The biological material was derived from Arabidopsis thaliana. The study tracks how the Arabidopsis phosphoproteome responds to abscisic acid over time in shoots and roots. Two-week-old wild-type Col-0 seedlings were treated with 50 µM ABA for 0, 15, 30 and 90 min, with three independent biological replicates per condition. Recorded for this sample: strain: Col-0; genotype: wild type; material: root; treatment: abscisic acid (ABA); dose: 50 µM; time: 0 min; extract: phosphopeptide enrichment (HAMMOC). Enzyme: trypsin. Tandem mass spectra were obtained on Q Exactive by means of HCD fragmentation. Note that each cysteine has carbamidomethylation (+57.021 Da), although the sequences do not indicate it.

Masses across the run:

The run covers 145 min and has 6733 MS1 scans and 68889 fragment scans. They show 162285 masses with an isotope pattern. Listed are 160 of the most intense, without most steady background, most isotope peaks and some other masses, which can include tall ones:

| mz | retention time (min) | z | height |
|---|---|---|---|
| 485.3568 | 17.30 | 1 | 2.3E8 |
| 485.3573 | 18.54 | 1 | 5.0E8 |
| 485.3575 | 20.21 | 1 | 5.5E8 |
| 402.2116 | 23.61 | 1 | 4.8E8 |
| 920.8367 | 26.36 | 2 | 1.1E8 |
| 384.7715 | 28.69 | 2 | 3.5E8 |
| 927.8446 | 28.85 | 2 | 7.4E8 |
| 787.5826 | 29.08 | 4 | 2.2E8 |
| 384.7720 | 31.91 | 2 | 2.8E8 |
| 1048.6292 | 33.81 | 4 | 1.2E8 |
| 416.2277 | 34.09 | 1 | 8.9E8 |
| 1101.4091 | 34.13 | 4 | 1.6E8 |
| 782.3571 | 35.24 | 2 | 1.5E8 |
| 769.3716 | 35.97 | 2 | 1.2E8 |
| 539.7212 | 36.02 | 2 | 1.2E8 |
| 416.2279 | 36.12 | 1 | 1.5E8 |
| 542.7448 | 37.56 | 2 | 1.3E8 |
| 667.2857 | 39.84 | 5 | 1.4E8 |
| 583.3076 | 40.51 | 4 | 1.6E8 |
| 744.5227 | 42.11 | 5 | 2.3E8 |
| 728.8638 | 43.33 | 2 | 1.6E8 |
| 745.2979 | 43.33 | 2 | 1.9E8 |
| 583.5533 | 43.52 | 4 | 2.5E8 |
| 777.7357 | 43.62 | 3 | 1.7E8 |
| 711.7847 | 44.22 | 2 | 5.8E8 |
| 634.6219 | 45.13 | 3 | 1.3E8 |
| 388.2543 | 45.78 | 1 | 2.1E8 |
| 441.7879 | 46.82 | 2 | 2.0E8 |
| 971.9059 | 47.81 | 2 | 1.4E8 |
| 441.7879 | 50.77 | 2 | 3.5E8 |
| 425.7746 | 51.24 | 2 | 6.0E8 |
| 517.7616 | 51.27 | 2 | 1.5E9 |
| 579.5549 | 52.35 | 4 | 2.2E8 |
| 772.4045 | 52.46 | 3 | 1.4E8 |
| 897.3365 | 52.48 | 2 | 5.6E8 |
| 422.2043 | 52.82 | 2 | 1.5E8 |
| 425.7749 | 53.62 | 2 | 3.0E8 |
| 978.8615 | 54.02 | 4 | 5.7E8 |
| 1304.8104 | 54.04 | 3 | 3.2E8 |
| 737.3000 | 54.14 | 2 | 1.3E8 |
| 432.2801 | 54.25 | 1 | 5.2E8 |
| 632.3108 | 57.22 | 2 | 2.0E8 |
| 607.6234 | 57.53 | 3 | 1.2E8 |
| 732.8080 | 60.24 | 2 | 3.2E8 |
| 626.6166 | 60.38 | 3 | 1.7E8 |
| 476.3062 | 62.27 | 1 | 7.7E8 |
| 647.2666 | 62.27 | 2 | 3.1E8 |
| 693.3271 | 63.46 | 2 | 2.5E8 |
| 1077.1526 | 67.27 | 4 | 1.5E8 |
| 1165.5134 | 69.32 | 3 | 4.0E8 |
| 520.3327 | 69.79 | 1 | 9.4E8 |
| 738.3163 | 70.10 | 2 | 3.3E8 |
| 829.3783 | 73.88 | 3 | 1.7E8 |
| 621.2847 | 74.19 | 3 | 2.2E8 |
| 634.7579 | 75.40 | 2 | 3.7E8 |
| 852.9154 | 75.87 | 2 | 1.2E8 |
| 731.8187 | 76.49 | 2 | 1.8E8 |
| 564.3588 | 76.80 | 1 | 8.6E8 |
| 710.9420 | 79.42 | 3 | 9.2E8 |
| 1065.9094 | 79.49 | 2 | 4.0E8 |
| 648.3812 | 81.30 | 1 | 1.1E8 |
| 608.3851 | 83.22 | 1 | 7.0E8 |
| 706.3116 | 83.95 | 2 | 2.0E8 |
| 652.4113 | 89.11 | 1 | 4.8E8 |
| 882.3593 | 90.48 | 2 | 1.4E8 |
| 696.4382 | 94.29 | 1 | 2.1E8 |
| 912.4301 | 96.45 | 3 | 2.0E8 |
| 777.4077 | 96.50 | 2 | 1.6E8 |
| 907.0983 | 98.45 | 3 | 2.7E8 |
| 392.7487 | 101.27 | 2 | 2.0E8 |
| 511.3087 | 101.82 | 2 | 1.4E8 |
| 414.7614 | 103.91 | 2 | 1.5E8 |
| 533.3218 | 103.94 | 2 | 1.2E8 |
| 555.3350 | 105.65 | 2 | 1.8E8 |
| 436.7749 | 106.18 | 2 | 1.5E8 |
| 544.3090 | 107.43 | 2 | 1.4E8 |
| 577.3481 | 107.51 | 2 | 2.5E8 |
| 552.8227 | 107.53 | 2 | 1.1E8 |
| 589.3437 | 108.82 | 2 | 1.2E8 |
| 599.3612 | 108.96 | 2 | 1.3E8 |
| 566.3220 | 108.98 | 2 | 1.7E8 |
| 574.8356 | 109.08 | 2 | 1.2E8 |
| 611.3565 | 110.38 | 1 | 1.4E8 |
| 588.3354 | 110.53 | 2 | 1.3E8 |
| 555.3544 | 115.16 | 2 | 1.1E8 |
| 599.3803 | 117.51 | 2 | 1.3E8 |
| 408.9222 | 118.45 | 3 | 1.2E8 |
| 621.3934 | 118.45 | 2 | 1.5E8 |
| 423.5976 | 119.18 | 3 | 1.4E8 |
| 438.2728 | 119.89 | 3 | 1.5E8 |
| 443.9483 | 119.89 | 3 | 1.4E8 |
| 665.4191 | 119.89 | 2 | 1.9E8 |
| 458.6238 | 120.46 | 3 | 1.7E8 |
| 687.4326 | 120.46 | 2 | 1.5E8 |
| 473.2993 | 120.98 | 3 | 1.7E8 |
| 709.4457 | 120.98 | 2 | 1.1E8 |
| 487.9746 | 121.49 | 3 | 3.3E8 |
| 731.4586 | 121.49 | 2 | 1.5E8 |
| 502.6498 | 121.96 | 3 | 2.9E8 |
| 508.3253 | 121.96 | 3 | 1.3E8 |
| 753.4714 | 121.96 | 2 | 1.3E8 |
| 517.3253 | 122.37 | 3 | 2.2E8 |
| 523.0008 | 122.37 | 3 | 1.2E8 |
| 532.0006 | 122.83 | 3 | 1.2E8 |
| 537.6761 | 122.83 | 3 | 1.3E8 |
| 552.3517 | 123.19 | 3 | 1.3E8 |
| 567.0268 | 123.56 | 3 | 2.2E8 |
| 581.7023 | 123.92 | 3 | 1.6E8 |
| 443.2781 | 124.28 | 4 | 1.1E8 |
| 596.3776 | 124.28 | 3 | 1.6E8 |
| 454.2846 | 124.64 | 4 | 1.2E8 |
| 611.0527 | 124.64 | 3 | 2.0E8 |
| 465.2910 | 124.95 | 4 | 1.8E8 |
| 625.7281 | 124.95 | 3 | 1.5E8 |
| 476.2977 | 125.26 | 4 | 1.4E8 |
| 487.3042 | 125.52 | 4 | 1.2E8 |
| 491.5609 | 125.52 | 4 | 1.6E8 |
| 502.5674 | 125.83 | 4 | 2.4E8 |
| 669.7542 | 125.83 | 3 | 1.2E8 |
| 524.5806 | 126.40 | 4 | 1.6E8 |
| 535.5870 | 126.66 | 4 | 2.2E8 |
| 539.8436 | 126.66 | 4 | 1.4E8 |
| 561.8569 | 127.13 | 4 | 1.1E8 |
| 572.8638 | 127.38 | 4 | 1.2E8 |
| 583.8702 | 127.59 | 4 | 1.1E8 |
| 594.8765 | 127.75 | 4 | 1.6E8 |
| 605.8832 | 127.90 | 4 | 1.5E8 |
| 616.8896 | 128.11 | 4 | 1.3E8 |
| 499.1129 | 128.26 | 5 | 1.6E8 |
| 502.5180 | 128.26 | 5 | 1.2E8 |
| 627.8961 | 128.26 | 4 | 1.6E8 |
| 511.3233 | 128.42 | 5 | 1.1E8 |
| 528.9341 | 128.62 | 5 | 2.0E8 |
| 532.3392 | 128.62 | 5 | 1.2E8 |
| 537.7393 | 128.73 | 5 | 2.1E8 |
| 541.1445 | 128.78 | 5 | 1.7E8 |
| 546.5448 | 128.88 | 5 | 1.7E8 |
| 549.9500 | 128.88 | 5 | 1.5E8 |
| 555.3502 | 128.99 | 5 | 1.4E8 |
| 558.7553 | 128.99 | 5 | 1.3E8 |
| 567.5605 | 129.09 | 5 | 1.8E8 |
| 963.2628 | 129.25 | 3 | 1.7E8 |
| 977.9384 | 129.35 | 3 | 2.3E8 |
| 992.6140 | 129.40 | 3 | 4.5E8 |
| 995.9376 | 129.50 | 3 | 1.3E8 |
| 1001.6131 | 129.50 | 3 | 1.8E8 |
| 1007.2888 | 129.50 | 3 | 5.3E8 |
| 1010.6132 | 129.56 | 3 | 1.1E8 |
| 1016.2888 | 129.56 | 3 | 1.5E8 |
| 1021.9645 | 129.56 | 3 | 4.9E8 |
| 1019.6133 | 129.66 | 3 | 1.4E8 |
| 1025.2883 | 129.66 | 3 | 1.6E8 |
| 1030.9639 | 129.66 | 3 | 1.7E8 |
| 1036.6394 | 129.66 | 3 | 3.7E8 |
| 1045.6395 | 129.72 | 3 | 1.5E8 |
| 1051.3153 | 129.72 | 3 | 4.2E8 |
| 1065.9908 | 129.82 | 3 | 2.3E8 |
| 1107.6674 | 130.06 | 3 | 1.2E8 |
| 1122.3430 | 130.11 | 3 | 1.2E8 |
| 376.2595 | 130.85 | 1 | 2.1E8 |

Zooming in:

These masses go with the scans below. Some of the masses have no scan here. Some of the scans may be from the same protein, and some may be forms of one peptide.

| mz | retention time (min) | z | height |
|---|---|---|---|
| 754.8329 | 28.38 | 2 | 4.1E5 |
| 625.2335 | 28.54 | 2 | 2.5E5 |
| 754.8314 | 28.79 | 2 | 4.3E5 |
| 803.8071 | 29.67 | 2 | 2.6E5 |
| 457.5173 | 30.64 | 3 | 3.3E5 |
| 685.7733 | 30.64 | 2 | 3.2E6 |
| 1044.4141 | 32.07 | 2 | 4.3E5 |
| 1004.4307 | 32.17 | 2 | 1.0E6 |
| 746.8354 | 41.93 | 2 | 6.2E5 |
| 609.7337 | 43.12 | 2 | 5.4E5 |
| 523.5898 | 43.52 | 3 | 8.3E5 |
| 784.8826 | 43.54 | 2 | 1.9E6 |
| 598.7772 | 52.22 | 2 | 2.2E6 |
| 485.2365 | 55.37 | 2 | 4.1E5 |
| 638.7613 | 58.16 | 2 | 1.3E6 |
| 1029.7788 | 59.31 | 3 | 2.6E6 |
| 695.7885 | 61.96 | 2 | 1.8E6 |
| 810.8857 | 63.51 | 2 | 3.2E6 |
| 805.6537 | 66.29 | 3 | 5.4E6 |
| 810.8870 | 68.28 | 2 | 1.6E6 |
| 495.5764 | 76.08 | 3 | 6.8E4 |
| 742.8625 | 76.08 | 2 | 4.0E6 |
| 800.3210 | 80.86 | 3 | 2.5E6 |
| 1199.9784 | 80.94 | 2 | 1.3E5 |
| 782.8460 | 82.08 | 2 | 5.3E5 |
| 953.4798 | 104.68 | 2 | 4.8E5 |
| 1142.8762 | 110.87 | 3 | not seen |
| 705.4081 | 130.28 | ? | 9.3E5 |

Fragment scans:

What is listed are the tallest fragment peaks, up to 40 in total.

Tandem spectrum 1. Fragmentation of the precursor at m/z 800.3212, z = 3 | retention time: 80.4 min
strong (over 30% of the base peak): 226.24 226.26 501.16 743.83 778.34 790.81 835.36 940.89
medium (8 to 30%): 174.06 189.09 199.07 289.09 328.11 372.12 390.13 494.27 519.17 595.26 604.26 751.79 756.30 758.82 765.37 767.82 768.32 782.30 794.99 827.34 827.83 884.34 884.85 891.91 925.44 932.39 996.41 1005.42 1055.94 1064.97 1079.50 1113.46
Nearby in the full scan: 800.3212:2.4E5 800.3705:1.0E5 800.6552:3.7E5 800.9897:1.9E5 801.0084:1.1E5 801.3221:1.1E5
Hits:
1. [Acetyl]-MDTELNS[Phospho]PPHDDGGDTTTAFR (confidence 0.90)
Annotation: 494.27 y4, 925.44 y9, 743.83 y14++, 827.34 y15++, 884.34 y16++, 940.89 y17++, 1005.42 y18++, 1055.94 y19++, 1113.46 y20++, 174.06 b1, 289.09 b2, 390.13 b3, 519.17 b4, 778.34 y15-H3PO4++, 835.36 y16-H3PO4++, 891.91 y17-H3PO4++, 932.39 y17-NH3++, 996.41 y18-H2O++, 372.12 b3-H2O, 501.16 b4-H2O, 884.85 y16++ iso1

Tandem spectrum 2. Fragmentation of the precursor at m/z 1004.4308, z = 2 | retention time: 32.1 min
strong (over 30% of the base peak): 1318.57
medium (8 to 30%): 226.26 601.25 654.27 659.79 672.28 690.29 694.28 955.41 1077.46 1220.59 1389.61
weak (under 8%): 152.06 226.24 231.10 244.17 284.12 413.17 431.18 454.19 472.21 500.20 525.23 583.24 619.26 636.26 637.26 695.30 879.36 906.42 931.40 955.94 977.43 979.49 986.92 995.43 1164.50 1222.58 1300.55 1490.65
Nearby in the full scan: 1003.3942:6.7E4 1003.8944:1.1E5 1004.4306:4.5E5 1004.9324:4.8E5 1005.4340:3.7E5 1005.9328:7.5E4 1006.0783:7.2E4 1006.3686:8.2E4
Hits:
1. EATESTAPGSPTGQGPES[Phospho]PK (confidence 0.99)
Annotation: 244.17 y2, 637.26 y5, 694.28 y6, 879.36 y8, 1077.46 y10, 1164.50 y11, 1318.57 y13, 659.79 y13++, 1389.61 y14, 1490.65 y15, 431.18 b4, 619.26 b6, 690.29 b7, 931.40 b10, 979.49 y10-H3PO4, 1220.59 y13-H3PO4, 1300.55 y13-H2O, 284.12 b3-H2O, 413.17 b4-H2O, 500.20 b5-H2O, 601.25 b6-H2O, 672.28 b7-H2O, 995.43 precursor-H2O++, 231.10 internal TE

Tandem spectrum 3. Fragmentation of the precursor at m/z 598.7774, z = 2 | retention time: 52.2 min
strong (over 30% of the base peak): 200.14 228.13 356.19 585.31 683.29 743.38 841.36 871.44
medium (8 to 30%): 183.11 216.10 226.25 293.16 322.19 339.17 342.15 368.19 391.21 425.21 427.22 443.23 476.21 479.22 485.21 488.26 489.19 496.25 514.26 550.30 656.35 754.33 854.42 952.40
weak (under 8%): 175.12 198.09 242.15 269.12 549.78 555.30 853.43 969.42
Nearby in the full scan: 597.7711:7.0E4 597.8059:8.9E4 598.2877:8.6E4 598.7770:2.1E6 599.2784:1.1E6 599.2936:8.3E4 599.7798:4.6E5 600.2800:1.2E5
Hits:
1. NLQSAPPS[Phospho]FR (confidence 0.99)
Annotation: 175.12 y1, 322.19 y2, 489.19 y3, 683.29 y5, 342.15 y5++, 754.33 y6, 841.36 y7, 969.42 y8, 485.21 y8++, 228.13 b2, 356.19 b3, 443.23 b4, 514.26 b5, 391.21 y3-H3PO4, 488.26 y4-H3PO4, 585.31 y5-H3PO4, 293.16 y5-H3PO4++, 656.35 y6-H3PO4, 743.38 y7-H3PO4, 871.44 y8-H3PO4, 952.40 y8-NH3, 476.21 y8-H2O++, 339.17 b3-NH3, 425.21 b4-H2O, 496.25 b5-H2O, 200.14 a2, 549.78 precursor-H3PO4++, 198.09 internal QS-H2O, 216.10 internal QS, 242.15 internal LQ

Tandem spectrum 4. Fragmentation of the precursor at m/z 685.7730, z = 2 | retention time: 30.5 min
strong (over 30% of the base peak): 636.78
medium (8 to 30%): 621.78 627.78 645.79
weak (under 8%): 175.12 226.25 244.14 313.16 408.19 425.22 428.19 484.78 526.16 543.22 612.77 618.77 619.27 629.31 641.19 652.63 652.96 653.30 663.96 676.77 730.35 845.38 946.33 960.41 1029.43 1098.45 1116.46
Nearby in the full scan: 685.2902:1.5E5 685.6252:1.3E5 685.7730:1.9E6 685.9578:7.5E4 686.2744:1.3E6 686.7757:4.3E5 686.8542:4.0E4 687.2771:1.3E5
Hits:
1. RSS[Phospho]DDTGFSYR (confidence 0.95)
Annotation: 175.12 y1, 425.22 y3, 629.31 y5, 730.35 y6, 845.38 y7, 960.41 y8, 244.14 b2, 526.16 b4, 641.19 b5, 946.33 b8, 408.19 y3-NH3, 1029.43 y9-H3PO4, 1116.46 y10-H3PO4, 313.16 b3-H3PO4, 428.19 b4-H3PO4, 543.22 b5-H3PO4, 1098.45 b10-H3PO4, 636.78 precursor-H3PO4++, 676.77 precursor-H2O++

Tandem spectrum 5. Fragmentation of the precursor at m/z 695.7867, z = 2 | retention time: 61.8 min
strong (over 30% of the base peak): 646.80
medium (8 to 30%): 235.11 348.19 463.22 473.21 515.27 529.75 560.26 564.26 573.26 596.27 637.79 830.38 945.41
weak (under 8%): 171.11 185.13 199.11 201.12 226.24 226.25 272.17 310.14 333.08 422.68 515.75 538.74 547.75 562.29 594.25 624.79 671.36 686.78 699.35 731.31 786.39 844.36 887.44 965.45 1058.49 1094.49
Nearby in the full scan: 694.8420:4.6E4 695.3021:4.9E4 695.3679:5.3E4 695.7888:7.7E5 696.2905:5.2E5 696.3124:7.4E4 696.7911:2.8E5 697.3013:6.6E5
Hits:
1. TPEHEHVDIS[Phospho]F (confidence 0.99)
Annotation: 333.08 y2, 199.11 b2, 594.25 b5, 731.31 b6, 830.38 b7, 945.41 b8, 473.21 b8++, 1058.49 b9, 529.75 b9++, 235.11 y2-H3PO4, 348.19 y3-H3PO4, 463.22 y4-H3PO4, 562.29 y5-H3PO4, 699.35 y6-H3PO4, 965.45 y8-H3PO4, 1094.49 y9-H3PO4, 547.75 y9-H3PO4++, 596.27 y10-H3PO4++, 310.14 b3-H2O, 564.26 b10-H3PO4++, 171.11 a2, 646.80 precursor-H3PO4++, 686.78 precursor-H2O++

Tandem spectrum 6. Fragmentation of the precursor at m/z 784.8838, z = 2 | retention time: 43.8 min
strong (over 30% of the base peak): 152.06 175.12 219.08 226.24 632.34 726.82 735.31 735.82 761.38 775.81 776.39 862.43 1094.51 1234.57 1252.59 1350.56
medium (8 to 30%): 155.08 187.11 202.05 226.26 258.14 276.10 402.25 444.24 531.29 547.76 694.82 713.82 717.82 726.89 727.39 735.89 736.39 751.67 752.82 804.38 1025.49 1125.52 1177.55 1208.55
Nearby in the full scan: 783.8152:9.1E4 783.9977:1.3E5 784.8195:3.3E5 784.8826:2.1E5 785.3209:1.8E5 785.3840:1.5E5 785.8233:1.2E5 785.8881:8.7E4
Hits:
1. SVASVADLKS[Phospho]SPAEK (confidence 0.45)
2. SVAS[Phospho]VADLKSSPAEK (confidence 0.25)
3. S[Phospho]VASVADLKSSPAEK (confidence 0.10)
4. SVASVADLKSS[Phospho]PAEK (confidence 0.10)
Too few site-determining ions to place the modification firmly.
Annotation, assuming the first: 187.11 b2, 258.14 b3, 444.24 b5, 1125.52 b11, 735.89 precursor-H3PO4++, 736.39 precursor-H3PO4++ iso1

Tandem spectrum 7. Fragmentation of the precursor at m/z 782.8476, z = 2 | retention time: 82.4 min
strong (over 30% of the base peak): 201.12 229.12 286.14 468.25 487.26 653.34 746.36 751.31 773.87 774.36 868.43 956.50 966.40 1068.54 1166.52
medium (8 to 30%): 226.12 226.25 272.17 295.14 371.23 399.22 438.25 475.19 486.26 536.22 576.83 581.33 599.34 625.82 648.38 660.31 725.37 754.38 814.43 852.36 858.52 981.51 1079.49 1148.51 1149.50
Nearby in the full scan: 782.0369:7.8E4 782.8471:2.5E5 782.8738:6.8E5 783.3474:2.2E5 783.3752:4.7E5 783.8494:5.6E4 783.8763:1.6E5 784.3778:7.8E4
Hits:
1. ESS[Phospho]PQPLPLPS[Phospho]PR (confidence 0.85)
Annotation: 272.17 y2, 536.22 y4, 746.36 y6, 956.50 y8, 438.25 y4-H3PO4, 648.38 y6-H3PO4, 858.52 y8-H3PO4, 625.82 y11-H3PO4++

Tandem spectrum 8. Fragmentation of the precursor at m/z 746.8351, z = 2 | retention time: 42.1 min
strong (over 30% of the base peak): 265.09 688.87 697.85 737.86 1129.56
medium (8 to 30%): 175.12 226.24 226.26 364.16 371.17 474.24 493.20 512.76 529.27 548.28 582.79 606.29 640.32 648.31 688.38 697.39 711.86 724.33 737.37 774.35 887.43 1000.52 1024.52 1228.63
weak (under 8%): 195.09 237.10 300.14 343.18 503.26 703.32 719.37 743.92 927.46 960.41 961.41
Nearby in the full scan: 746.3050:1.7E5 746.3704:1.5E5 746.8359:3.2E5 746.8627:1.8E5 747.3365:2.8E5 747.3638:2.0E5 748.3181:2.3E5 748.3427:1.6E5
Hits:
1. VMS[Phospho]APSSIHGAAER (confidence 0.99)
Annotation: 175.12 y1, 503.26 y5, 640.32 y6, 927.46 y9, 1024.52 y10, 512.76 y10++, 548.28 y11++, 582.79 y12-H3PO4++, 648.31 y13-H3PO4++, 300.14 b3-H3PO4, 371.17 b4-H3PO4, 697.85 precursor-H3PO4++

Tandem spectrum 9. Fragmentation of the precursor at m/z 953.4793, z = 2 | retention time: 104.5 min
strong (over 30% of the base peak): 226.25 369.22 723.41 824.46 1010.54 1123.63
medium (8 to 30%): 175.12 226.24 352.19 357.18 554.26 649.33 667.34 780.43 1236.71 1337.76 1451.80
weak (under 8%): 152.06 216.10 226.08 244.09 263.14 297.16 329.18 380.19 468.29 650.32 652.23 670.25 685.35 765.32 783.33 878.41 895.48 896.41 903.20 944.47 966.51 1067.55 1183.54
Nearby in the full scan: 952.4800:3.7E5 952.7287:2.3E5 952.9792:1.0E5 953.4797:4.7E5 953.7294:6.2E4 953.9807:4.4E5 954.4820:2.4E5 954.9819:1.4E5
Hits:
1. SSS[Phospho]LNTIIWTPASVPPR (confidence 0.45)
2. SS[Phospho]SLNTIIWTPASVPPR (confidence 0.30)
3. S[Phospho]SSLNTIIWTPASVPPR (confidence 0.25)
Too few site-determining ions to place the modification firmly.
Annotation, assuming the first: 175.12 y1, 369.22 y3, 468.29 y4, 723.41 y7, 824.46 y8, 1010.54 y9, 1123.63 y10, 1236.71 y11, 1337.76 y12, 1451.80 y13, 670.25 b6, 783.33 b7, 896.41 b8, 1183.54 b10, 244.09 b3-H3PO4, 357.18 b4-H3PO4, 652.23 b6-H2O, 685.35 b7-H3PO4, 765.32 b7-H2O, 878.41 b8-H2O, 944.47 precursor-H2O++, 216.10 internal NT, 329.18 internal LNT

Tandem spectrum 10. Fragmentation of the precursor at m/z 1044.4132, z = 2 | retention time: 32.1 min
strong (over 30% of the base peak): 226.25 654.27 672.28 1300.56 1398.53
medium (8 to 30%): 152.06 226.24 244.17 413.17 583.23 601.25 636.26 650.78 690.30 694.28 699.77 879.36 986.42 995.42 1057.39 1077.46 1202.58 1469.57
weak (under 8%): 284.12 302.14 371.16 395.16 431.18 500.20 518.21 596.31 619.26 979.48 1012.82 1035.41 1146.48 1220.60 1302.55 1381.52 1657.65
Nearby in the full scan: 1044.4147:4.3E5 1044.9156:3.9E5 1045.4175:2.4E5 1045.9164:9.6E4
Relative to scan 2, the neutral mass is about 79.96 Da heavier. The peaks in common include that scan's b4, b6, b7, y2, y6, y8 and y10. Shifted by that mass, divided by the ion's charge: scan 2's y13 to 1398.53, y13++ to 699.77, y14 to 1469.57.
Hits:
1. EATESTAPGS[Phospho]PTGQGPES[Phospho]PK (confidence 0.99)
Annotation: 244.17 y2, 694.28 y6, 879.36 y8, 1077.46 y10, 1398.53 y13, 699.77 y13++, 1469.57 y14, 1657.65 y16, 302.14 b3, 431.18 b4, 518.21 b5, 619.26 b6, 690.30 b7, 596.31 y6-H3PO4, 979.48 y10-H3PO4, 1146.48 y11-H3PO4, 1300.56 y13-H3PO4, 1381.52 y13-NH3, 650.78 y13-H3PO4++, 284.12 b3-H2O, 413.17 b4-H2O, 500.20 b5-H2O, 601.25 b6-H2O, 672.28 b7-H2O, 995.42 precursor-H3PO4++, 1035.41 precursor-H2O++

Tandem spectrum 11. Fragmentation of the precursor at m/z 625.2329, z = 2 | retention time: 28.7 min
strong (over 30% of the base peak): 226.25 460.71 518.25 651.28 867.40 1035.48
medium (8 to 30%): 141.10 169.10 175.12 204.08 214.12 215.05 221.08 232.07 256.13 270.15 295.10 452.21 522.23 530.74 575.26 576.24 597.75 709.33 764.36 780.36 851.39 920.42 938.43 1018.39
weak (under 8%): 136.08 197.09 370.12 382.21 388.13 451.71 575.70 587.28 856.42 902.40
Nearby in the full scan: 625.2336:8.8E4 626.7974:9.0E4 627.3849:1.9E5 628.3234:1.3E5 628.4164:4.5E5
Hits:
1. ACS[Phospho]SLEEM[Oxidation]AR (confidence 0.95)
Annotation: 175.12 y1, 522.23 y4, 651.28 y5, 764.36 y6, 851.39 y7, 1018.39 y8, 232.07 b2, 587.28 y5-CH4SO, 920.42 y8-H3PO4, 460.71 y8-H3PO4++, 388.13 b4-H3PO4, 204.08 a2, 576.24 precursor-H3PO4++

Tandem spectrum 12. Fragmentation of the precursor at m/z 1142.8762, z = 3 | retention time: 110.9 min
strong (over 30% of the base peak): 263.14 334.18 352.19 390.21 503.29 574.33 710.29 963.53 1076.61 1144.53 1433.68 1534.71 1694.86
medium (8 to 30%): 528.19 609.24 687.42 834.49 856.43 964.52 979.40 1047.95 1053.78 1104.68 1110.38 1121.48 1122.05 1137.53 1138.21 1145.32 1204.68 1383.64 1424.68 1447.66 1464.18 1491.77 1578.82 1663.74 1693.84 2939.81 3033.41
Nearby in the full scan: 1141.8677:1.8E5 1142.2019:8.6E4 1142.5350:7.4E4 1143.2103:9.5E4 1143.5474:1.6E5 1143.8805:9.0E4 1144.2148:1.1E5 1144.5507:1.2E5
Hits:
1. NGNAHNPSWAAGGDSILADSGTEQLEFIALSQR (confidence 0.90)
Annotation: 390.21 y3, 503.29 y4, 574.33 y5, 687.42 y6, 834.49 y7, 963.53 y8, 1076.61 y9, 1204.68 y10, 1491.77 y13, 1578.82 y14, 1693.84 y15, 710.29 b15-NH3++

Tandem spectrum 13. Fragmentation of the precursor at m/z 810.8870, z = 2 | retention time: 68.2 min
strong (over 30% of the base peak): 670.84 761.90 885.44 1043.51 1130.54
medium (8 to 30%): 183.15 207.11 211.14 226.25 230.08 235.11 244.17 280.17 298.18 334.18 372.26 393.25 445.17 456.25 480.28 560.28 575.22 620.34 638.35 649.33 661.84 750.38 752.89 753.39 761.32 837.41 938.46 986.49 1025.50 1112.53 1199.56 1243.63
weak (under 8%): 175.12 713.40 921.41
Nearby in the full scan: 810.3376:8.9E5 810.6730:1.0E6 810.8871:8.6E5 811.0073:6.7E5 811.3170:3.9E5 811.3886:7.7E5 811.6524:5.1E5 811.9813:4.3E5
Hits:
1. S[Phospho]LPLSGTPEVQEQR (confidence 0.99)
Annotation: 175.12 y1, 560.28 y4, 885.44 y7, 986.49 y8, 1043.51 y9, 1130.54 y10, 1243.63 y11, 670.84 y12++, 1025.50 y9-H2O, 1112.53 y10-H2O, 661.84 y12-H2O++, 280.17 b3-H3PO4, 393.25 b4-H3PO4, 480.28 b5-H3PO4, 638.35 b7-H3PO4, 761.90 precursor-H3PO4++, 183.15 internal LP-CO, 211.14 internal LP, 298.18 internal PLS, 456.25 internal PLSGT

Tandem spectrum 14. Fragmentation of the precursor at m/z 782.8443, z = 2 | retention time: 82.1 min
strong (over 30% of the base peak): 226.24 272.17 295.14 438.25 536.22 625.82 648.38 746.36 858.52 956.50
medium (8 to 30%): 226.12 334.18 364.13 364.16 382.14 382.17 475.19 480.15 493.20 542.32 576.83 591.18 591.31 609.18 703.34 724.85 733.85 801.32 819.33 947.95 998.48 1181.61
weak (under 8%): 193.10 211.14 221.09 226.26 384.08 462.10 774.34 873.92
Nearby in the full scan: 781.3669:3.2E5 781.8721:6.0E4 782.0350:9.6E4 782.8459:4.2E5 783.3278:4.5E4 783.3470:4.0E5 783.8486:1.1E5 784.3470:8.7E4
The same precursor as scan 7 and at about the same time. Shared peaks include that scan's y2, y4, y6 and y8.
Hits:
1. ESS[Phospho]PQPLPLPS[Phospho]PR (confidence 0.95)
Annotation: 272.17 y2, 536.22 y4, 746.36 y6, 956.50 y8, 1181.61 y10, 591.31 y10++, 384.08 b3, 819.33 b7, 438.25 y4-H3PO4, 648.38 y6-H3PO4, 858.52 y8-H3PO4, 542.32 y10-H3PO4++, 625.82 y11-H3PO4++, 591.18 b5-H2O, 801.32 b7-H2O, 733.85 precursor-H3PO4++, 774.34 precursor-NH3++, 211.14 internal PL, 226.12 internal PQ, 475.19 internal PLPS[Phospho], 480.15 internal SS[Phospho]PQ

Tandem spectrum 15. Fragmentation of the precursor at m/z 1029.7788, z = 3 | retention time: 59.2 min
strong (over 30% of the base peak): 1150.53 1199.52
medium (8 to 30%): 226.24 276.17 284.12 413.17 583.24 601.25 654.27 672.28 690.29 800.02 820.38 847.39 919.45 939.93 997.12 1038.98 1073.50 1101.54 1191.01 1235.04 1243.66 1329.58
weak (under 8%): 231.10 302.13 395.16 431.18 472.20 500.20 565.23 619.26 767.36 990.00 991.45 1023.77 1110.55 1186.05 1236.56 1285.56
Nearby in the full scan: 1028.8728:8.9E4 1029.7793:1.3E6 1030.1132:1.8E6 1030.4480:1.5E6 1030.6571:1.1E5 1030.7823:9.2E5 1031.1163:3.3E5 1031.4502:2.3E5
Against scan 10, this peptide measures about 999.50 Da heavier. Recurring here: that scan's b3, b4, b6 and b7. Shifted by that mass, divided by the ion's charge: scan 10's y2 to 1243.66 (y12 here), y13++ to 1199.52 (y23++ here).
Hits:
1. EATESTAPGS[Phospho]PTGQGPES[Phospho]PKVVAAASEDTR (confidence 0.90)
Annotation: 276.17 y2, 820.38 y8, 919.45 y9, 1243.66 y12, 847.39 y16++, 939.93 y18++, 1038.98 y20++, 1199.52 y23++, 1235.04 y24++, 1285.56 y25++, 302.13 b3, 431.18 b4, 619.26 b6, 690.29 b7, 990.00 y20-H3PO4++, 1073.50 y21-H3PO4++, 1150.53 y23-H3PO4++, 1191.01 y23-NH3++, 1186.05 y24-H3PO4++, 284.12 b3-H2O, 413.17 b4-H2O, 500.20 b5-H2O, 601.25 b6-H2O, 672.28 b7-H2O, 997.12 precursor-H3PO4+++, 1023.77 precursor-H2O+++, 231.10 internal TE

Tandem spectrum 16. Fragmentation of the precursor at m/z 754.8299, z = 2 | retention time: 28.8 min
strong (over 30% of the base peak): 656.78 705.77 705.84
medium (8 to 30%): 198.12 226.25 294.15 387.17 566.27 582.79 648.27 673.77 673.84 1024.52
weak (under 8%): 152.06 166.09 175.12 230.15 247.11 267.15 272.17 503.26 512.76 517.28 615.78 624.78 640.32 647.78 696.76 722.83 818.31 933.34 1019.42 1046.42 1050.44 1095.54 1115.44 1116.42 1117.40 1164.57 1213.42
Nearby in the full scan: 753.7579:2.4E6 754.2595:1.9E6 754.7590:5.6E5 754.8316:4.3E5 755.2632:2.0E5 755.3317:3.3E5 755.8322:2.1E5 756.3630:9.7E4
Relative to scan 8, the neutral mass is about 15.99 Da heavier. The peaks in common include that scan's y1, y5, y6, y10 and y10++.
Hits:
1. VM[Oxidation]S[Phospho]APSSIHGAAER (confidence 0.90)
Annotation: 175.12 y1, 503.26 y5, 640.32 y6, 1024.52 y10, 512.76 y10++, 1095.54 y11, 247.11 b2, 1164.57 y12-H3PO4, 582.79 y12-H3PO4++, 387.17 b4-H3PO4, 705.84 precursor-H3PO4++, 722.83 precursor-CH4SO++

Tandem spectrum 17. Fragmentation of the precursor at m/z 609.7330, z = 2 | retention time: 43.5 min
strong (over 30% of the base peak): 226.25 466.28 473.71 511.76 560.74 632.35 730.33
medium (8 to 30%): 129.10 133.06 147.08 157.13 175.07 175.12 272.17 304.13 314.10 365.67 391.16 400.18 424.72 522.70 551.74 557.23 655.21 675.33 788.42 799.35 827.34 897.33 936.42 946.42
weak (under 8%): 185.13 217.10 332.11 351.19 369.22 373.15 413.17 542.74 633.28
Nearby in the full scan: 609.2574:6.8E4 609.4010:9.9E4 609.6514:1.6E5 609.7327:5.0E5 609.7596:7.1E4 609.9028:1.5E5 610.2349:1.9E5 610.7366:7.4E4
Hits:
1. SSFS[Phospho]PS[Phospho]PPPR (confidence 0.99)
Annotation: 175.12 y1, 272.17 y2, 369.22 y3, 466.28 y4, 633.28 y5, 730.33 y6, 365.67 y6++, 897.33 y7, 522.70 y8++, 175.07 b2, 632.35 y6-H3PO4, 799.35 y7-H3PO4, 400.18 y7-H3PO4++, 946.42 y8-H3PO4, 473.71 y8-H3PO4++, 304.13 b3-H2O, 391.16 b4-H3PO4, 655.21 b6-H3PO4, 147.08 a2, 560.74 precursor-H3PO4++

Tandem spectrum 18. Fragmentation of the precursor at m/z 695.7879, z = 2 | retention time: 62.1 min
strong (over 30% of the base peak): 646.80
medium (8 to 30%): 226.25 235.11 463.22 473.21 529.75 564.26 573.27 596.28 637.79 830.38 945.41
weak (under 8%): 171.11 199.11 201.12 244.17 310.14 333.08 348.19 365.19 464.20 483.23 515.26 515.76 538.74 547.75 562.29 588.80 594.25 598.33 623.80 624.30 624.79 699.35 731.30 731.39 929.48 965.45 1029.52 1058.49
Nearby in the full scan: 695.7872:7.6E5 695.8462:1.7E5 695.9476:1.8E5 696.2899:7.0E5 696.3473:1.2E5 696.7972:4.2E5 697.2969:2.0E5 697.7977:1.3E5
The same precursor as scan 5 and at about the same time. The peaks in common include that scan's b2, b5, b7, b8, b8++, b9, b9++ and y2.
Hits:
1. TPEHEHVDIS[Phospho]F (confidence 0.99)
Annotation: 333.08 y2, 199.11 b2, 594.25 b5, 830.38 b7, 945.41 b8, 473.21 b8++, 1058.49 b9, 529.75 b9++, 235.11 y2-H3PO4, 348.19 y3-H3PO4, 463.22 y4-H3PO4, 562.29 y5-H3PO4, 699.35 y6-H3PO4, 965.45 y8-H3PO4, 483.23 y8-H3PO4++, 547.75 y9-H3PO4++, 596.28 y10-H3PO4++, 310.14 b3-H2O, 464.20 b8-H2O++, 564.26 b10-H3PO4++, 171.11 a2, 646.80 precursor-H3PO4++

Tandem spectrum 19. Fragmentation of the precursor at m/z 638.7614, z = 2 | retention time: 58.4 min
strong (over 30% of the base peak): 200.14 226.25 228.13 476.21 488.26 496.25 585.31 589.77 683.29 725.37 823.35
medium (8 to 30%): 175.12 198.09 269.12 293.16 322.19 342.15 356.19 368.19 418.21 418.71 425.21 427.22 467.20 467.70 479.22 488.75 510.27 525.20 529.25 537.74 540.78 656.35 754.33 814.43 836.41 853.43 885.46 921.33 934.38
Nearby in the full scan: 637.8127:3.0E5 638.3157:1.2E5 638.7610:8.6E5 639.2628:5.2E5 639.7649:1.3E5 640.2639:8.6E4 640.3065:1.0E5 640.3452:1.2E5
Against scan 3, this peptide measures about 79.97 Da heavier. The peaks in common include scan 3's b2, b3, y1, y2, y5, y5++ and y6. Moved by the same mass, divided by the ion's charge: that scan's y7 to 921.33, y8++ to 525.20.
Hits:
1. NLQS[Phospho]APPS[Phospho]FR (confidence 0.99)
Annotation: 175.12 y1, 322.19 y2, 683.29 y5, 342.15 y5++, 754.33 y6, 921.33 y7, 525.20 y8++, 228.13 b2, 356.19 b3, 488.26 y4-H3PO4, 585.31 y5-H3PO4, 293.16 y5-H3PO4++, 656.35 y6-H3PO4, 823.35 y7-H3PO4, 476.21 y8-H3PO4++, 425.21 b4-H3PO4, 496.25 b5-H3PO4, 200.14 a2, 589.77 precursor-H3PO4++

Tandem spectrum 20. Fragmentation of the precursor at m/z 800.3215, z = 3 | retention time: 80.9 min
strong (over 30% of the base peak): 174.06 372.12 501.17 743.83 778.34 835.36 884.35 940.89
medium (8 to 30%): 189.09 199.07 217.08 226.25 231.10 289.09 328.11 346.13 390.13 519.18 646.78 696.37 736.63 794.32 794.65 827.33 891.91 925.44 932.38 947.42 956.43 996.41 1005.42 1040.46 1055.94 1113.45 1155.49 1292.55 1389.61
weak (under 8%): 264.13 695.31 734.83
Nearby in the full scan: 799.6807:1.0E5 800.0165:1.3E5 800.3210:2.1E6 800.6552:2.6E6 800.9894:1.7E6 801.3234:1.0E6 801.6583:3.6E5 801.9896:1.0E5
The same precursor as scan 1. Shared peaks include that scan's y9, y14++, y15++, y16++, y17++, y18++, y19++ and y20++.
Hits:
1. [Acetyl]-MDTELNS[Phospho]PPHDDGGDTTTAFR (confidence 0.99)
Annotation: 696.37 y6, 925.44 y9, 1040.46 y10, 1155.49 y11, 1292.55 y12, 646.78 y12++, 1389.61 y13, 695.31 y13++, 743.83 y14++, 827.33 y15++, 884.35 y16++, 940.89 y17++, 1005.42 y18++, 1055.94 y19++, 1113.45 y20++, 174.06 b1, 289.09 b2, 390.13 b3, 519.18 b4, 734.83 y14-H2O++, 778.34 y15-H3PO4++, 835.36 y16-H3PO4++, 891.91 y17-H3PO4++, 932.38 y17-NH3++, 956.43 y18-H3PO4++, 996.41 y18-H2O++, 372.12 b3-H2O, 501.17 b4-H2O, 794.32 precursor-H2O+++, 794.65 precursor-NH3+++, 189.09 internal DT-CO, 199.07 internal DT-H2O, 217.08 internal DT, 231.10 internal TE, 328.11 internal DTE-H2O, 346.13 internal DTE

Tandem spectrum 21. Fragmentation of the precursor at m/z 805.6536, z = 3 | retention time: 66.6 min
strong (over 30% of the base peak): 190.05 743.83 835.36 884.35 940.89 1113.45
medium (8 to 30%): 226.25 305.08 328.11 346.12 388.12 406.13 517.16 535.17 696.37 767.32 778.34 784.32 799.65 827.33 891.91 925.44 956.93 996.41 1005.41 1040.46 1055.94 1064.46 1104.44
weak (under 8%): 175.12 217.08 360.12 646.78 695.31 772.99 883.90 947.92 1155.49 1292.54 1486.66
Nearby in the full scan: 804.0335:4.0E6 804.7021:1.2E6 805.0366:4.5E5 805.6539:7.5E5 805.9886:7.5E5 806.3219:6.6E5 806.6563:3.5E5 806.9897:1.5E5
Relative to scan 20, the neutral mass is about 16.00 Da heavier. Shared peaks include scan 20's y13++, y14++, y15++, y16++, y17++, y18++, y19++ and y20++. Shifted by that mass: that scan's b1 to 190.05, b2 to 305.08, b3 to 406.13, b4 to 535.17.
Hits:
1. [Acetyl]-M[Oxidation]DTELNS[Phospho]PPHDDGGDTTTAFR (confidence 0.99)
Annotation: 175.12 y1, 696.37 y6, 925.44 y9, 1040.46 y10, 1155.49 y11, 1292.54 y12, 646.78 y12++, 695.31 y13++, 1486.66 y14, 743.83 y14++, 827.33 y15++, 884.35 y16++, 940.89 y17++, 1005.41 y18++, 1055.94 y19++, 1113.45 y20++, 190.05 b1, 305.08 b2, 406.13 b3, 535.17 b4, 778.34 y15-H3PO4++, 835.36 y16-H3PO4++, 891.91 y17-H3PO4++, 996.41 y18-H2O++, 1064.46 y20-H3PO4++, 1104.44 y20-H2O++, 388.12 b3-H2O, 517.16 b4-H2O, 772.99 precursor-H3PO4+++, 784.32 precursor-CH4SO+++, 799.65 precursor-H2O+++, 217.08 internal DT, 328.11 internal DTE-H2O, 346.12 internal DTE

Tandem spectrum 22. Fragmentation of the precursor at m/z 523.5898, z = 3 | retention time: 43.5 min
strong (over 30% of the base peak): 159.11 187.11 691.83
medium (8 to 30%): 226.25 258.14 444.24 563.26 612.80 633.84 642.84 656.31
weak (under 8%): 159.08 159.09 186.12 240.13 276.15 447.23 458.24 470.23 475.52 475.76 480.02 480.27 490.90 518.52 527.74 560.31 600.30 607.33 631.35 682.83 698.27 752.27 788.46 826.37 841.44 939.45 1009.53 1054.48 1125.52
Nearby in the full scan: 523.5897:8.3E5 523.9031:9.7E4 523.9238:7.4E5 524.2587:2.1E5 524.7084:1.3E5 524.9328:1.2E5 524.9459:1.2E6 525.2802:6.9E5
Hits:
1. SVASVADLKSS[Phospho]PAEK (confidence 0.80)
2. SVASVADLKS[Phospho]SPAEK (confidence 0.20)
Too few site-determining ions to place the modification firmly.
Annotation, assuming the first: 276.15 y2, 698.27 y6, 826.37 y7, 939.45 y8, 470.23 y8++, 1054.48 y9, 527.74 y9++, 612.80 y11++, 656.31 y12++, 691.83 y13++, 187.11 b2, 258.14 b3, 444.24 b5, 1125.52 b11, 563.26 b11++, 600.30 y6-H3PO4, 607.33 y12-H3PO4++, 642.84 y13-H3PO4++, 682.83 y13-H2O++, 240.13 b3-H2O, 159.11 a2, 159.08 internal AS

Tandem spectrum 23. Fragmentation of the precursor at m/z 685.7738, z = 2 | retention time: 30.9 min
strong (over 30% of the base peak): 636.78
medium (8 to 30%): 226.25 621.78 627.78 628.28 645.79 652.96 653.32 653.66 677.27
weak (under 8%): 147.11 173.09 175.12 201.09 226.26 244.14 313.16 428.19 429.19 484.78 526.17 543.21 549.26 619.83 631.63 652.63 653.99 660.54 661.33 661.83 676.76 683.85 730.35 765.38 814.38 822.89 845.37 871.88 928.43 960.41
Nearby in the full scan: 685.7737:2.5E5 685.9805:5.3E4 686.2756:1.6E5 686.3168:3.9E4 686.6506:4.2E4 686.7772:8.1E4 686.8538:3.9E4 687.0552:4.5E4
The same precursor as scan 4 and at about the same time. Recurring here: scan 4's b2, b4, y1, y6, y7 and y8.
Hits:
1. RSS[Phospho]DDTGFSYR (confidence 0.90)
2. RS[Phospho]SDDTGFSYR (confidence 0.05)
Too few site-determining ions to place the modification firmly.
Annotation, assuming the first: 175.12 y1, 730.35 y6, 845.37 y7, 960.41 y8, 244.14 b2, 526.17 b4, 313.16 b3-H3PO4, 428.19 b4-H3PO4, 543.21 b5-H3PO4, 636.78 precursor-H3PO4++, 676.76 precursor-H2O++, 677.27 precursor-NH3++

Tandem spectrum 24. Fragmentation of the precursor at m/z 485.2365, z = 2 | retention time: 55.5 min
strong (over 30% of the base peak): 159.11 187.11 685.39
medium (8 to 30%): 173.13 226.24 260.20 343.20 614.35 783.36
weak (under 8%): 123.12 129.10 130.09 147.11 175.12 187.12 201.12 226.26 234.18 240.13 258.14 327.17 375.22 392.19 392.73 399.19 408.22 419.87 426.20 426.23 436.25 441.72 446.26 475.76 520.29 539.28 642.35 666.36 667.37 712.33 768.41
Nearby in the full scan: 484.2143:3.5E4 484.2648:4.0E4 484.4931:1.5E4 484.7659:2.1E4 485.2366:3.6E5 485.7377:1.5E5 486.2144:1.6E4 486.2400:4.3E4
Hits:
1. SVAS[Phospho]VADLK (confidence 0.99)
Annotation: 147.11 y1, 260.20 y2, 375.22 y3, 446.26 y4, 712.33 y6, 783.36 y7, 392.19 y7++, 441.72 y8++, 187.11 b2, 258.14 b3, 129.10 y1-H2O, 130.09 y1-NH3, 614.35 y6-H3PO4, 685.39 y7-H3PO4, 343.20 y7-H3PO4++, 392.73 y8-H3PO4++, 240.13 b3-H2O, 327.17 b4-H3PO4, 426.23 b5-H3PO4, 159.11 a2, 436.25 precursor-H3PO4++

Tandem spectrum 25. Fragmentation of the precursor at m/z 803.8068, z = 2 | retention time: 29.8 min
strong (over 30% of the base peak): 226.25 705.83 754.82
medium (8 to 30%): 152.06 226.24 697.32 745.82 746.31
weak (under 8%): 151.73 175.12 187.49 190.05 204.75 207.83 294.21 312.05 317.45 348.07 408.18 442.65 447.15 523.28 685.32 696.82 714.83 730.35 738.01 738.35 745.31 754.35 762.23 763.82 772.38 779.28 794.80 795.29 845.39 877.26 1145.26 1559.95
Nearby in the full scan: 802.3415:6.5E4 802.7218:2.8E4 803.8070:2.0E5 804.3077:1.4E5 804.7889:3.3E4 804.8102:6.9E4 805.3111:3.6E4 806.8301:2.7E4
Relative to scan 23, the neutral mass is about 236.07 Da heavier. Recurring here: scan 23's y1, y6 and y7. Moved by the same mass: that scan's b4 to 762.23 (b5 here).
Hits:
1. RRS[Phospho]S[Phospho]DDTGFSYR (confidence 0.55)
Annotation: 175.12 y1, 730.35 y6, 845.39 y7, 762.23 b5, 877.26 b6, 408.18 y3-NH3, 779.28 b6-H3PO4, 754.82 precursor-H3PO4++, 794.80 precursor-H2O++, 795.29 precursor-NH3++

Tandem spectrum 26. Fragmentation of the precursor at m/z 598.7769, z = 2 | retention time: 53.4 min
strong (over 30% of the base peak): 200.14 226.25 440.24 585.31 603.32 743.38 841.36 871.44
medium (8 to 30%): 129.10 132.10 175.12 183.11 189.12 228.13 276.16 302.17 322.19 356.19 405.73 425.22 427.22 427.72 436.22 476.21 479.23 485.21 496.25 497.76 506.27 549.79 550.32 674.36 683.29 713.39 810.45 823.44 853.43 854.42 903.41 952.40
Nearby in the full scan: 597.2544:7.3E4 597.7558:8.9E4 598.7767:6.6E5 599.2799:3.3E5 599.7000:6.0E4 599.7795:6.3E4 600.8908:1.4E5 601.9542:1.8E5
The same precursor as scan 3. A modification may sit on another residue here, which would move the fragments between the two sites. The peaks in common include that scan's b2, b3, y1, y2, y7 and y8++.
Hits:
1. NLQS[Phospho]APPSFR (confidence 0.99)
Annotation: 175.12 y1, 322.19 y2, 506.27 y4, 603.32 y5, 302.17 y5++, 674.36 y6, 841.36 y7, 485.21 y8++, 228.13 b2, 356.19 b3, 585.31 y5-H2O, 743.38 y7-H3PO4, 871.44 y8-H3PO4, 952.40 y8-NH3, 436.22 y8-H3PO4++, 476.21 y8-H2O++, 425.22 b4-H3PO4, 496.25 b5-H3PO4, 200.14 a2, 549.79 precursor-H3PO4++

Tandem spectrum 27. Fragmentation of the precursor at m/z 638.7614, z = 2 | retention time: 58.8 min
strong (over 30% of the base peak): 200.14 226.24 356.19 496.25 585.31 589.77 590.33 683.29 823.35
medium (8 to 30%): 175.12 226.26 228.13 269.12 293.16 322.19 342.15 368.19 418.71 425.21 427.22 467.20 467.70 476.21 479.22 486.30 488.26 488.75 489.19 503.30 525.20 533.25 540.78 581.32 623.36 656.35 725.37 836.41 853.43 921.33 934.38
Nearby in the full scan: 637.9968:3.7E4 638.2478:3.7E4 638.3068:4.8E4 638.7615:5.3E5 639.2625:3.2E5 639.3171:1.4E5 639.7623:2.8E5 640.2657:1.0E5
Same precursor as scan 19 and at about the same time. Shared peaks include scan 19's b2, b3, y1, y2, y5, y5++, y7 and y8++.
Hits:
1. NLQS[Phospho]APPS[Phospho]FR (confidence 0.99)
Annotation: 175.12 y1, 322.19 y2, 489.19 y3, 683.29 y5, 342.15 y5++, 921.33 y7, 525.20 y8++, 228.13 b2, 356.19 b3, 488.26 y4-H3PO4, 585.31 y5-H3PO4, 293.16 y5-H3PO4++, 656.35 y6-H3PO4, 823.35 y7-H3PO4, 476.21 y8-H3PO4++, 425.21 b4-H3PO4, 496.25 b5-H3PO4, 200.14 a2, 589.77 precursor-H3PO4++

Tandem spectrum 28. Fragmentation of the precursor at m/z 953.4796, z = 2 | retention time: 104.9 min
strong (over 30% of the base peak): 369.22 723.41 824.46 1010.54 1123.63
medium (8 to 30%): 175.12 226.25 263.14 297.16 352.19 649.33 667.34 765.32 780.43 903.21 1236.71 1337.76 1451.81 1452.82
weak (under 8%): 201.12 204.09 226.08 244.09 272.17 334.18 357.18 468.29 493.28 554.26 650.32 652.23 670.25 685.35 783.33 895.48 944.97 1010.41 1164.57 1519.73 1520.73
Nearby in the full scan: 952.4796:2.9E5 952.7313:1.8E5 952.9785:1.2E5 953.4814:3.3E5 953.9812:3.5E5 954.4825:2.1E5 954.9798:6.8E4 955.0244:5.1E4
Hits:
1. SSS[Phospho]LNTIIWTPASVPPR (confidence 0.45)
2. SS[Phospho]SLNTIIWTPASVPPR (confidence 0.30)
3. S[Phospho]SSLNTIIWTPASVPPR (confidence 0.20)
Too few site-determining ions to place the modification firmly.
Annotation, assuming the first: 175.12 y1, 272.17 y2, 369.22 y3, 468.29 y4, 723.41 y7, 824.46 y8, 1010.54 y9, 1123.63 y10, 1236.71 y11, 1337.76 y12, 1451.81 y13, 670.25 b6, 783.33 b7, 244.09 b3-H3PO4, 357.18 b4-H3PO4, 652.23 b6-H2O, 685.35 b7-H3PO4, 765.32 b7-H2O, 1519.73 b14-H2O, 944.97 precursor-NH3++, 1452.82 y13 iso1, 1520.73 b14-H2O iso1

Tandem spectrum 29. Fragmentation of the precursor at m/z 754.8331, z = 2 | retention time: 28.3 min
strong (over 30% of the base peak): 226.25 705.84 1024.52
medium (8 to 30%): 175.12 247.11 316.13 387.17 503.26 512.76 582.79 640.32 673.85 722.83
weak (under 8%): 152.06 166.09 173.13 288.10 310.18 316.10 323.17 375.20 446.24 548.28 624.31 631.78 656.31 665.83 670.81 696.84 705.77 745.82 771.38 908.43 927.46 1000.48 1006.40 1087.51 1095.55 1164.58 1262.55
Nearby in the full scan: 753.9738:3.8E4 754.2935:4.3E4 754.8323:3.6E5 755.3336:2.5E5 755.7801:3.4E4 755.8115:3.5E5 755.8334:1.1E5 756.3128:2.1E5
The same precursor as scan 16 and at about the same time. Recurring here: scan 16's b2, y1, y5, y6, y10, y10++ and y11.
Hits:
1. VM[Oxidation]S[Phospho]APSSIHGAAER (confidence 0.99)
Annotation: 175.12 y1, 375.20 y3, 446.24 y4, 503.26 y5, 640.32 y6, 927.46 y9, 1024.52 y10, 512.76 y10++, 1095.55 y11, 548.28 y11++, 1262.55 y12, 631.78 y12++, 247.11 b2, 1006.40 b9, 1164.58 y12-H3PO4, 582.79 y12-H3PO4++, 656.31 y13-H3PO4++, 316.13 b3-H3PO4, 387.17 b4-H3PO4, 771.38 b8-H3PO4, 908.43 b9-H3PO4, 705.84 precursor-H3PO4++, 722.83 precursor-CH4SO++, 745.82 precursor-H2O++

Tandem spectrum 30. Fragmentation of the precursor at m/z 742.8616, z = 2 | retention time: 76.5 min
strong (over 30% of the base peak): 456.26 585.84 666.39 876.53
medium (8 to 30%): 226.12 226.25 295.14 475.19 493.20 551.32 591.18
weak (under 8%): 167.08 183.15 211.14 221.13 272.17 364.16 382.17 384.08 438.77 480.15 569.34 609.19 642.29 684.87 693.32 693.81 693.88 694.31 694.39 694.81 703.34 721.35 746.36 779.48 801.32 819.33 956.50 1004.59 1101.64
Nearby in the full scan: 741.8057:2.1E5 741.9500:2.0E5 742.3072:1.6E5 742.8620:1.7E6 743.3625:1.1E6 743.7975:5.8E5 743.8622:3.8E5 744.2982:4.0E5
Compared with scan 14, this peptide measures about 79.97 Da lighter. Recurring here: that scan's b3, b7 and y2. Shifted by that mass, divided by the ion's charge: scan 14's y4 to 456.26, y6 to 666.39, y8 to 876.53, y10 to 1101.64, y10++ to 551.32.
Hits:
1. ESS[Phospho]PQPLPLPSPR (confidence 0.95)
Annotation: 272.17 y2, 456.26 y4, 569.34 y5, 666.39 y6, 779.48 y7, 876.53 y8, 438.77 y8++, 1004.59 y9, 1101.64 y10, 551.32 y10++, 384.08 b3, 609.19 b5, 819.33 b7, 585.84 y11-H3PO4++, 591.18 b5-H2O, 721.35 b7-H3PO4, 801.32 b7-H2O, 183.15 internal PL-CO, 211.14 internal PL, 226.12 internal PQ, 480.15 internal SS[Phospho]PQ

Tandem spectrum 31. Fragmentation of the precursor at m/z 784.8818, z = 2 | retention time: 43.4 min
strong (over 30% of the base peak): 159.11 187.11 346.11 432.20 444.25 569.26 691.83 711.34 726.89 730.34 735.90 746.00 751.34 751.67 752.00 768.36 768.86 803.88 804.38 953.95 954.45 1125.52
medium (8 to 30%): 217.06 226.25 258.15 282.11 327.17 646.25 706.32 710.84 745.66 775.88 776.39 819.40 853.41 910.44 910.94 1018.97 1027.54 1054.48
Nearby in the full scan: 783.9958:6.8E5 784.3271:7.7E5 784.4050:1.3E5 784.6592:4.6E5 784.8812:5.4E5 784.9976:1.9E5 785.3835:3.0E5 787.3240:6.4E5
Relative to scan 24, this peptide measures about 599.29 Da heavier. Shared peaks include scan 24's b2 and b3. Shifted by that mass, divided by the ion's charge: that scan's y7++ to 691.83 (y13++ here).
Hits:
1. SVASVADLKSS[Phospho]PAEK (confidence 0.60)
2. SVASVADLKS[Phospho]SPAEK (confidence 0.30)
Too few site-determining ions to place the modification firmly.
Annotation, assuming the first: 1054.48 y9, 691.83 y13++, 187.11 b2, 258.15 b3, 444.25 b5, 1125.52 b11, 327.17 b4-H2O, 1027.54 b11-H3PO4, 159.11 a2, 735.90 precursor-H3PO4++, 775.88 precursor-H2O++, 776.39 precursor-H2O++ iso1

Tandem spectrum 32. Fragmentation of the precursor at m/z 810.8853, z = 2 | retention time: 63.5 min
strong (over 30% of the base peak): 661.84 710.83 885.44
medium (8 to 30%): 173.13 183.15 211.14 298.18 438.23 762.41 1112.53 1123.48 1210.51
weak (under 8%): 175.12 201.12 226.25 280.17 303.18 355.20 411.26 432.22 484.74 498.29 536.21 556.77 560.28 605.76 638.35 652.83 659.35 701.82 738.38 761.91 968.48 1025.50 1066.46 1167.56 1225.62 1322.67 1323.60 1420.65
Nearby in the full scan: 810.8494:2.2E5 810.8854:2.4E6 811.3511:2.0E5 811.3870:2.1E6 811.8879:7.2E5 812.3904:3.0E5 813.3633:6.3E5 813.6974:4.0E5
Same precursor as scan 13, but 5 min earlier. A modification may sit on another residue here, which would move the fragments between the two sites. The peaks in common include scan 13's y1, y4 and y7.
Hits:
1. SLPLSGT[Phospho]PEVQEQR (confidence 0.99)
Annotation: 175.12 y1, 303.18 y2, 432.22 y3, 560.28 y4, 659.35 y5, 885.44 y7, 1066.46 y8, 1123.48 y9, 1210.51 y10, 605.76 y10++, 1323.60 y11, 1420.65 y12, 710.83 y12++, 201.12 b2, 298.18 b3, 411.26 b4, 498.29 b5, 968.48 y8-H3PO4, 484.74 y8-H3PO4++, 1025.50 y9-H3PO4, 1112.53 y10-H3PO4, 556.77 y10-H3PO4++, 1225.62 y11-H3PO4, 1322.67 y12-H3PO4, 661.84 y12-H3PO4++, 701.82 y12-H2O++, 280.17 b3-H2O, 638.35 b7-H3PO4, 173.13 a2, 183.15 internal LP-CO, 211.14 internal LP, 355.20 internal PLSG, 536.21 internal PLSGT[Phospho]

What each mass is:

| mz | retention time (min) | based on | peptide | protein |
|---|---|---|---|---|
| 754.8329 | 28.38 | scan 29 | VM[Oxidation]S[Phospho]APSSIHGAAER | ATSIK (A0A384KX76) |
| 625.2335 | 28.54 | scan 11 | ACS[Phospho]SLEEM[Oxidation]AR | ATSIK (A0A384KX76) |
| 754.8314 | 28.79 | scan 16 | VM[Oxidation]S[Phospho]APSSIHGAAER | ATSIK (A0A384KX76) |
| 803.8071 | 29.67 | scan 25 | RRS[Phospho]S[Phospho]DDTGFSYR (uncertain) | SRF8, if the peptide is right |
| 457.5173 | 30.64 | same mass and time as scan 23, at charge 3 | RSS[Phospho]DDTGFSYR (site uncertain) | SRF8 |
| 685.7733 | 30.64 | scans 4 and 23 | RSS[Phospho]DDTGFSYR | SRF8 |
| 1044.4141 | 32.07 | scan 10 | EATESTAPGS[Phospho]PTGQGPES[Phospho]PK | Uncharacterized protein T21H19_130 (Q9LF07) |
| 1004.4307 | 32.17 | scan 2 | EATESTAPGSPTGQGPES[Phospho]PK | Uncharacterized protein T21H19_130 (Q9LF07) |
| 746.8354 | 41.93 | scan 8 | VMS[Phospho]APSSIHGAAER | ATSIK (A0A384KX76) |
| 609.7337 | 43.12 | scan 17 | SSFS[Phospho]PS[Phospho]PPPR | ATSIK (A0A384KX76) |
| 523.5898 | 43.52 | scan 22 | SVASVADLKSS[Phospho]PAEK (site uncertain) | SRF8 |
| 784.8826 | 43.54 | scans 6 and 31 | SVASVADLKSS[Phospho]PAEK (site uncertain) | SRF8 |
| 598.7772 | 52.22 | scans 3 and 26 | NLQSAPPS[Phospho]FR | ATSIK (A0A384KX76) |
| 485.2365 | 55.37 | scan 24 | SVAS[Phospho]VADLK | SRF8 |
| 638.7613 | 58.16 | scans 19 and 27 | NLQS[Phospho]APPS[Phospho]FR | ATSIK (A0A384KX76) |
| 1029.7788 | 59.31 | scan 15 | EATESTAPGS[Phospho]PTGQGPES[Phospho]PKVVAAASEDTR | Uncharacterized protein T21H19_130 (Q9LF07) |
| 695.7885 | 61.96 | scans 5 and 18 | TPEHEHVDIS[Phospho]F | SRF8 |
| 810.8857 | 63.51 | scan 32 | SLPLSGT[Phospho]PEVQEQR | SRF8 |
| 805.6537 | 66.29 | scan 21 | [Acetyl]-M[Oxidation]DTELNS[Phospho]PPHDDGGDTTTAFR | Uncharacterized protein (A0A178V6Q8) |
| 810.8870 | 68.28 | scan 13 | S[Phospho]LPLSGTPEVQEQR | SRF8 |
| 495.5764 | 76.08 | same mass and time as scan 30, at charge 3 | ESS[Phospho]PQPLPLPSPR | ATSIK (A0A384KX76) |
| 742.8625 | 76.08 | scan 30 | ESS[Phospho]PQPLPLPSPR | ATSIK (A0A384KX76) |
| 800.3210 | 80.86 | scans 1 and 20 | [Acetyl]-MDTELNS[Phospho]PPHDDGGDTTTAFR | Uncharacterized protein (A0A178V6Q8) |
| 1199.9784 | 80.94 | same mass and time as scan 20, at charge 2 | [Acetyl]-MDTELNS[Phospho]PPHDDGGDTTTAFR | Uncharacterized protein (A0A178V6Q8) |
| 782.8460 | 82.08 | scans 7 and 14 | ESS[Phospho]PQPLPLPS[Phospho]PR | ATSIK (A0A384KX76) |
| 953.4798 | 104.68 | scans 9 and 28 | SSS[Phospho]LNTIIWTPASVPPR (site uncertain) | ATSIK (A0A384KX76) |
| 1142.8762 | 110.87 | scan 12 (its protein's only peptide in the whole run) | NGNAHNPSWAAGGDSILADSGTEQLEFIALSQR | MNS1 (rests on one peptide) |
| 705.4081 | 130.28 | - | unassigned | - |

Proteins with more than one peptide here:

- Scans 2, 10 and 15: 2 peptides of Uncharacterized protein T21H19_130 (T21H19_130, Q9LF07). These scans cover residues 1132-1161 of its 1189 residues.
- Scans 3, 7, 8, 9, 11, 14, 16, 17, 19, 26, 27, 28, 29 and 30: 6 peptides of ATSIK (At3g08760, A0A384KX76). These scans cover residues 42-51, 73-86, 110-122, 481-507 and 529-538 of its 557 residues.
- Scans 4, 5, 6, 13, 18, 22, 23, 24, 31 and 32: 5 peptides of Protein STRUBBELIG-RECEPTOR FAMILY 8 (SRF8, Q6R2J8). These scans cover residues 329-342, 345-359 and 682-703 of its 703 residues. Scan 25 may belong here too.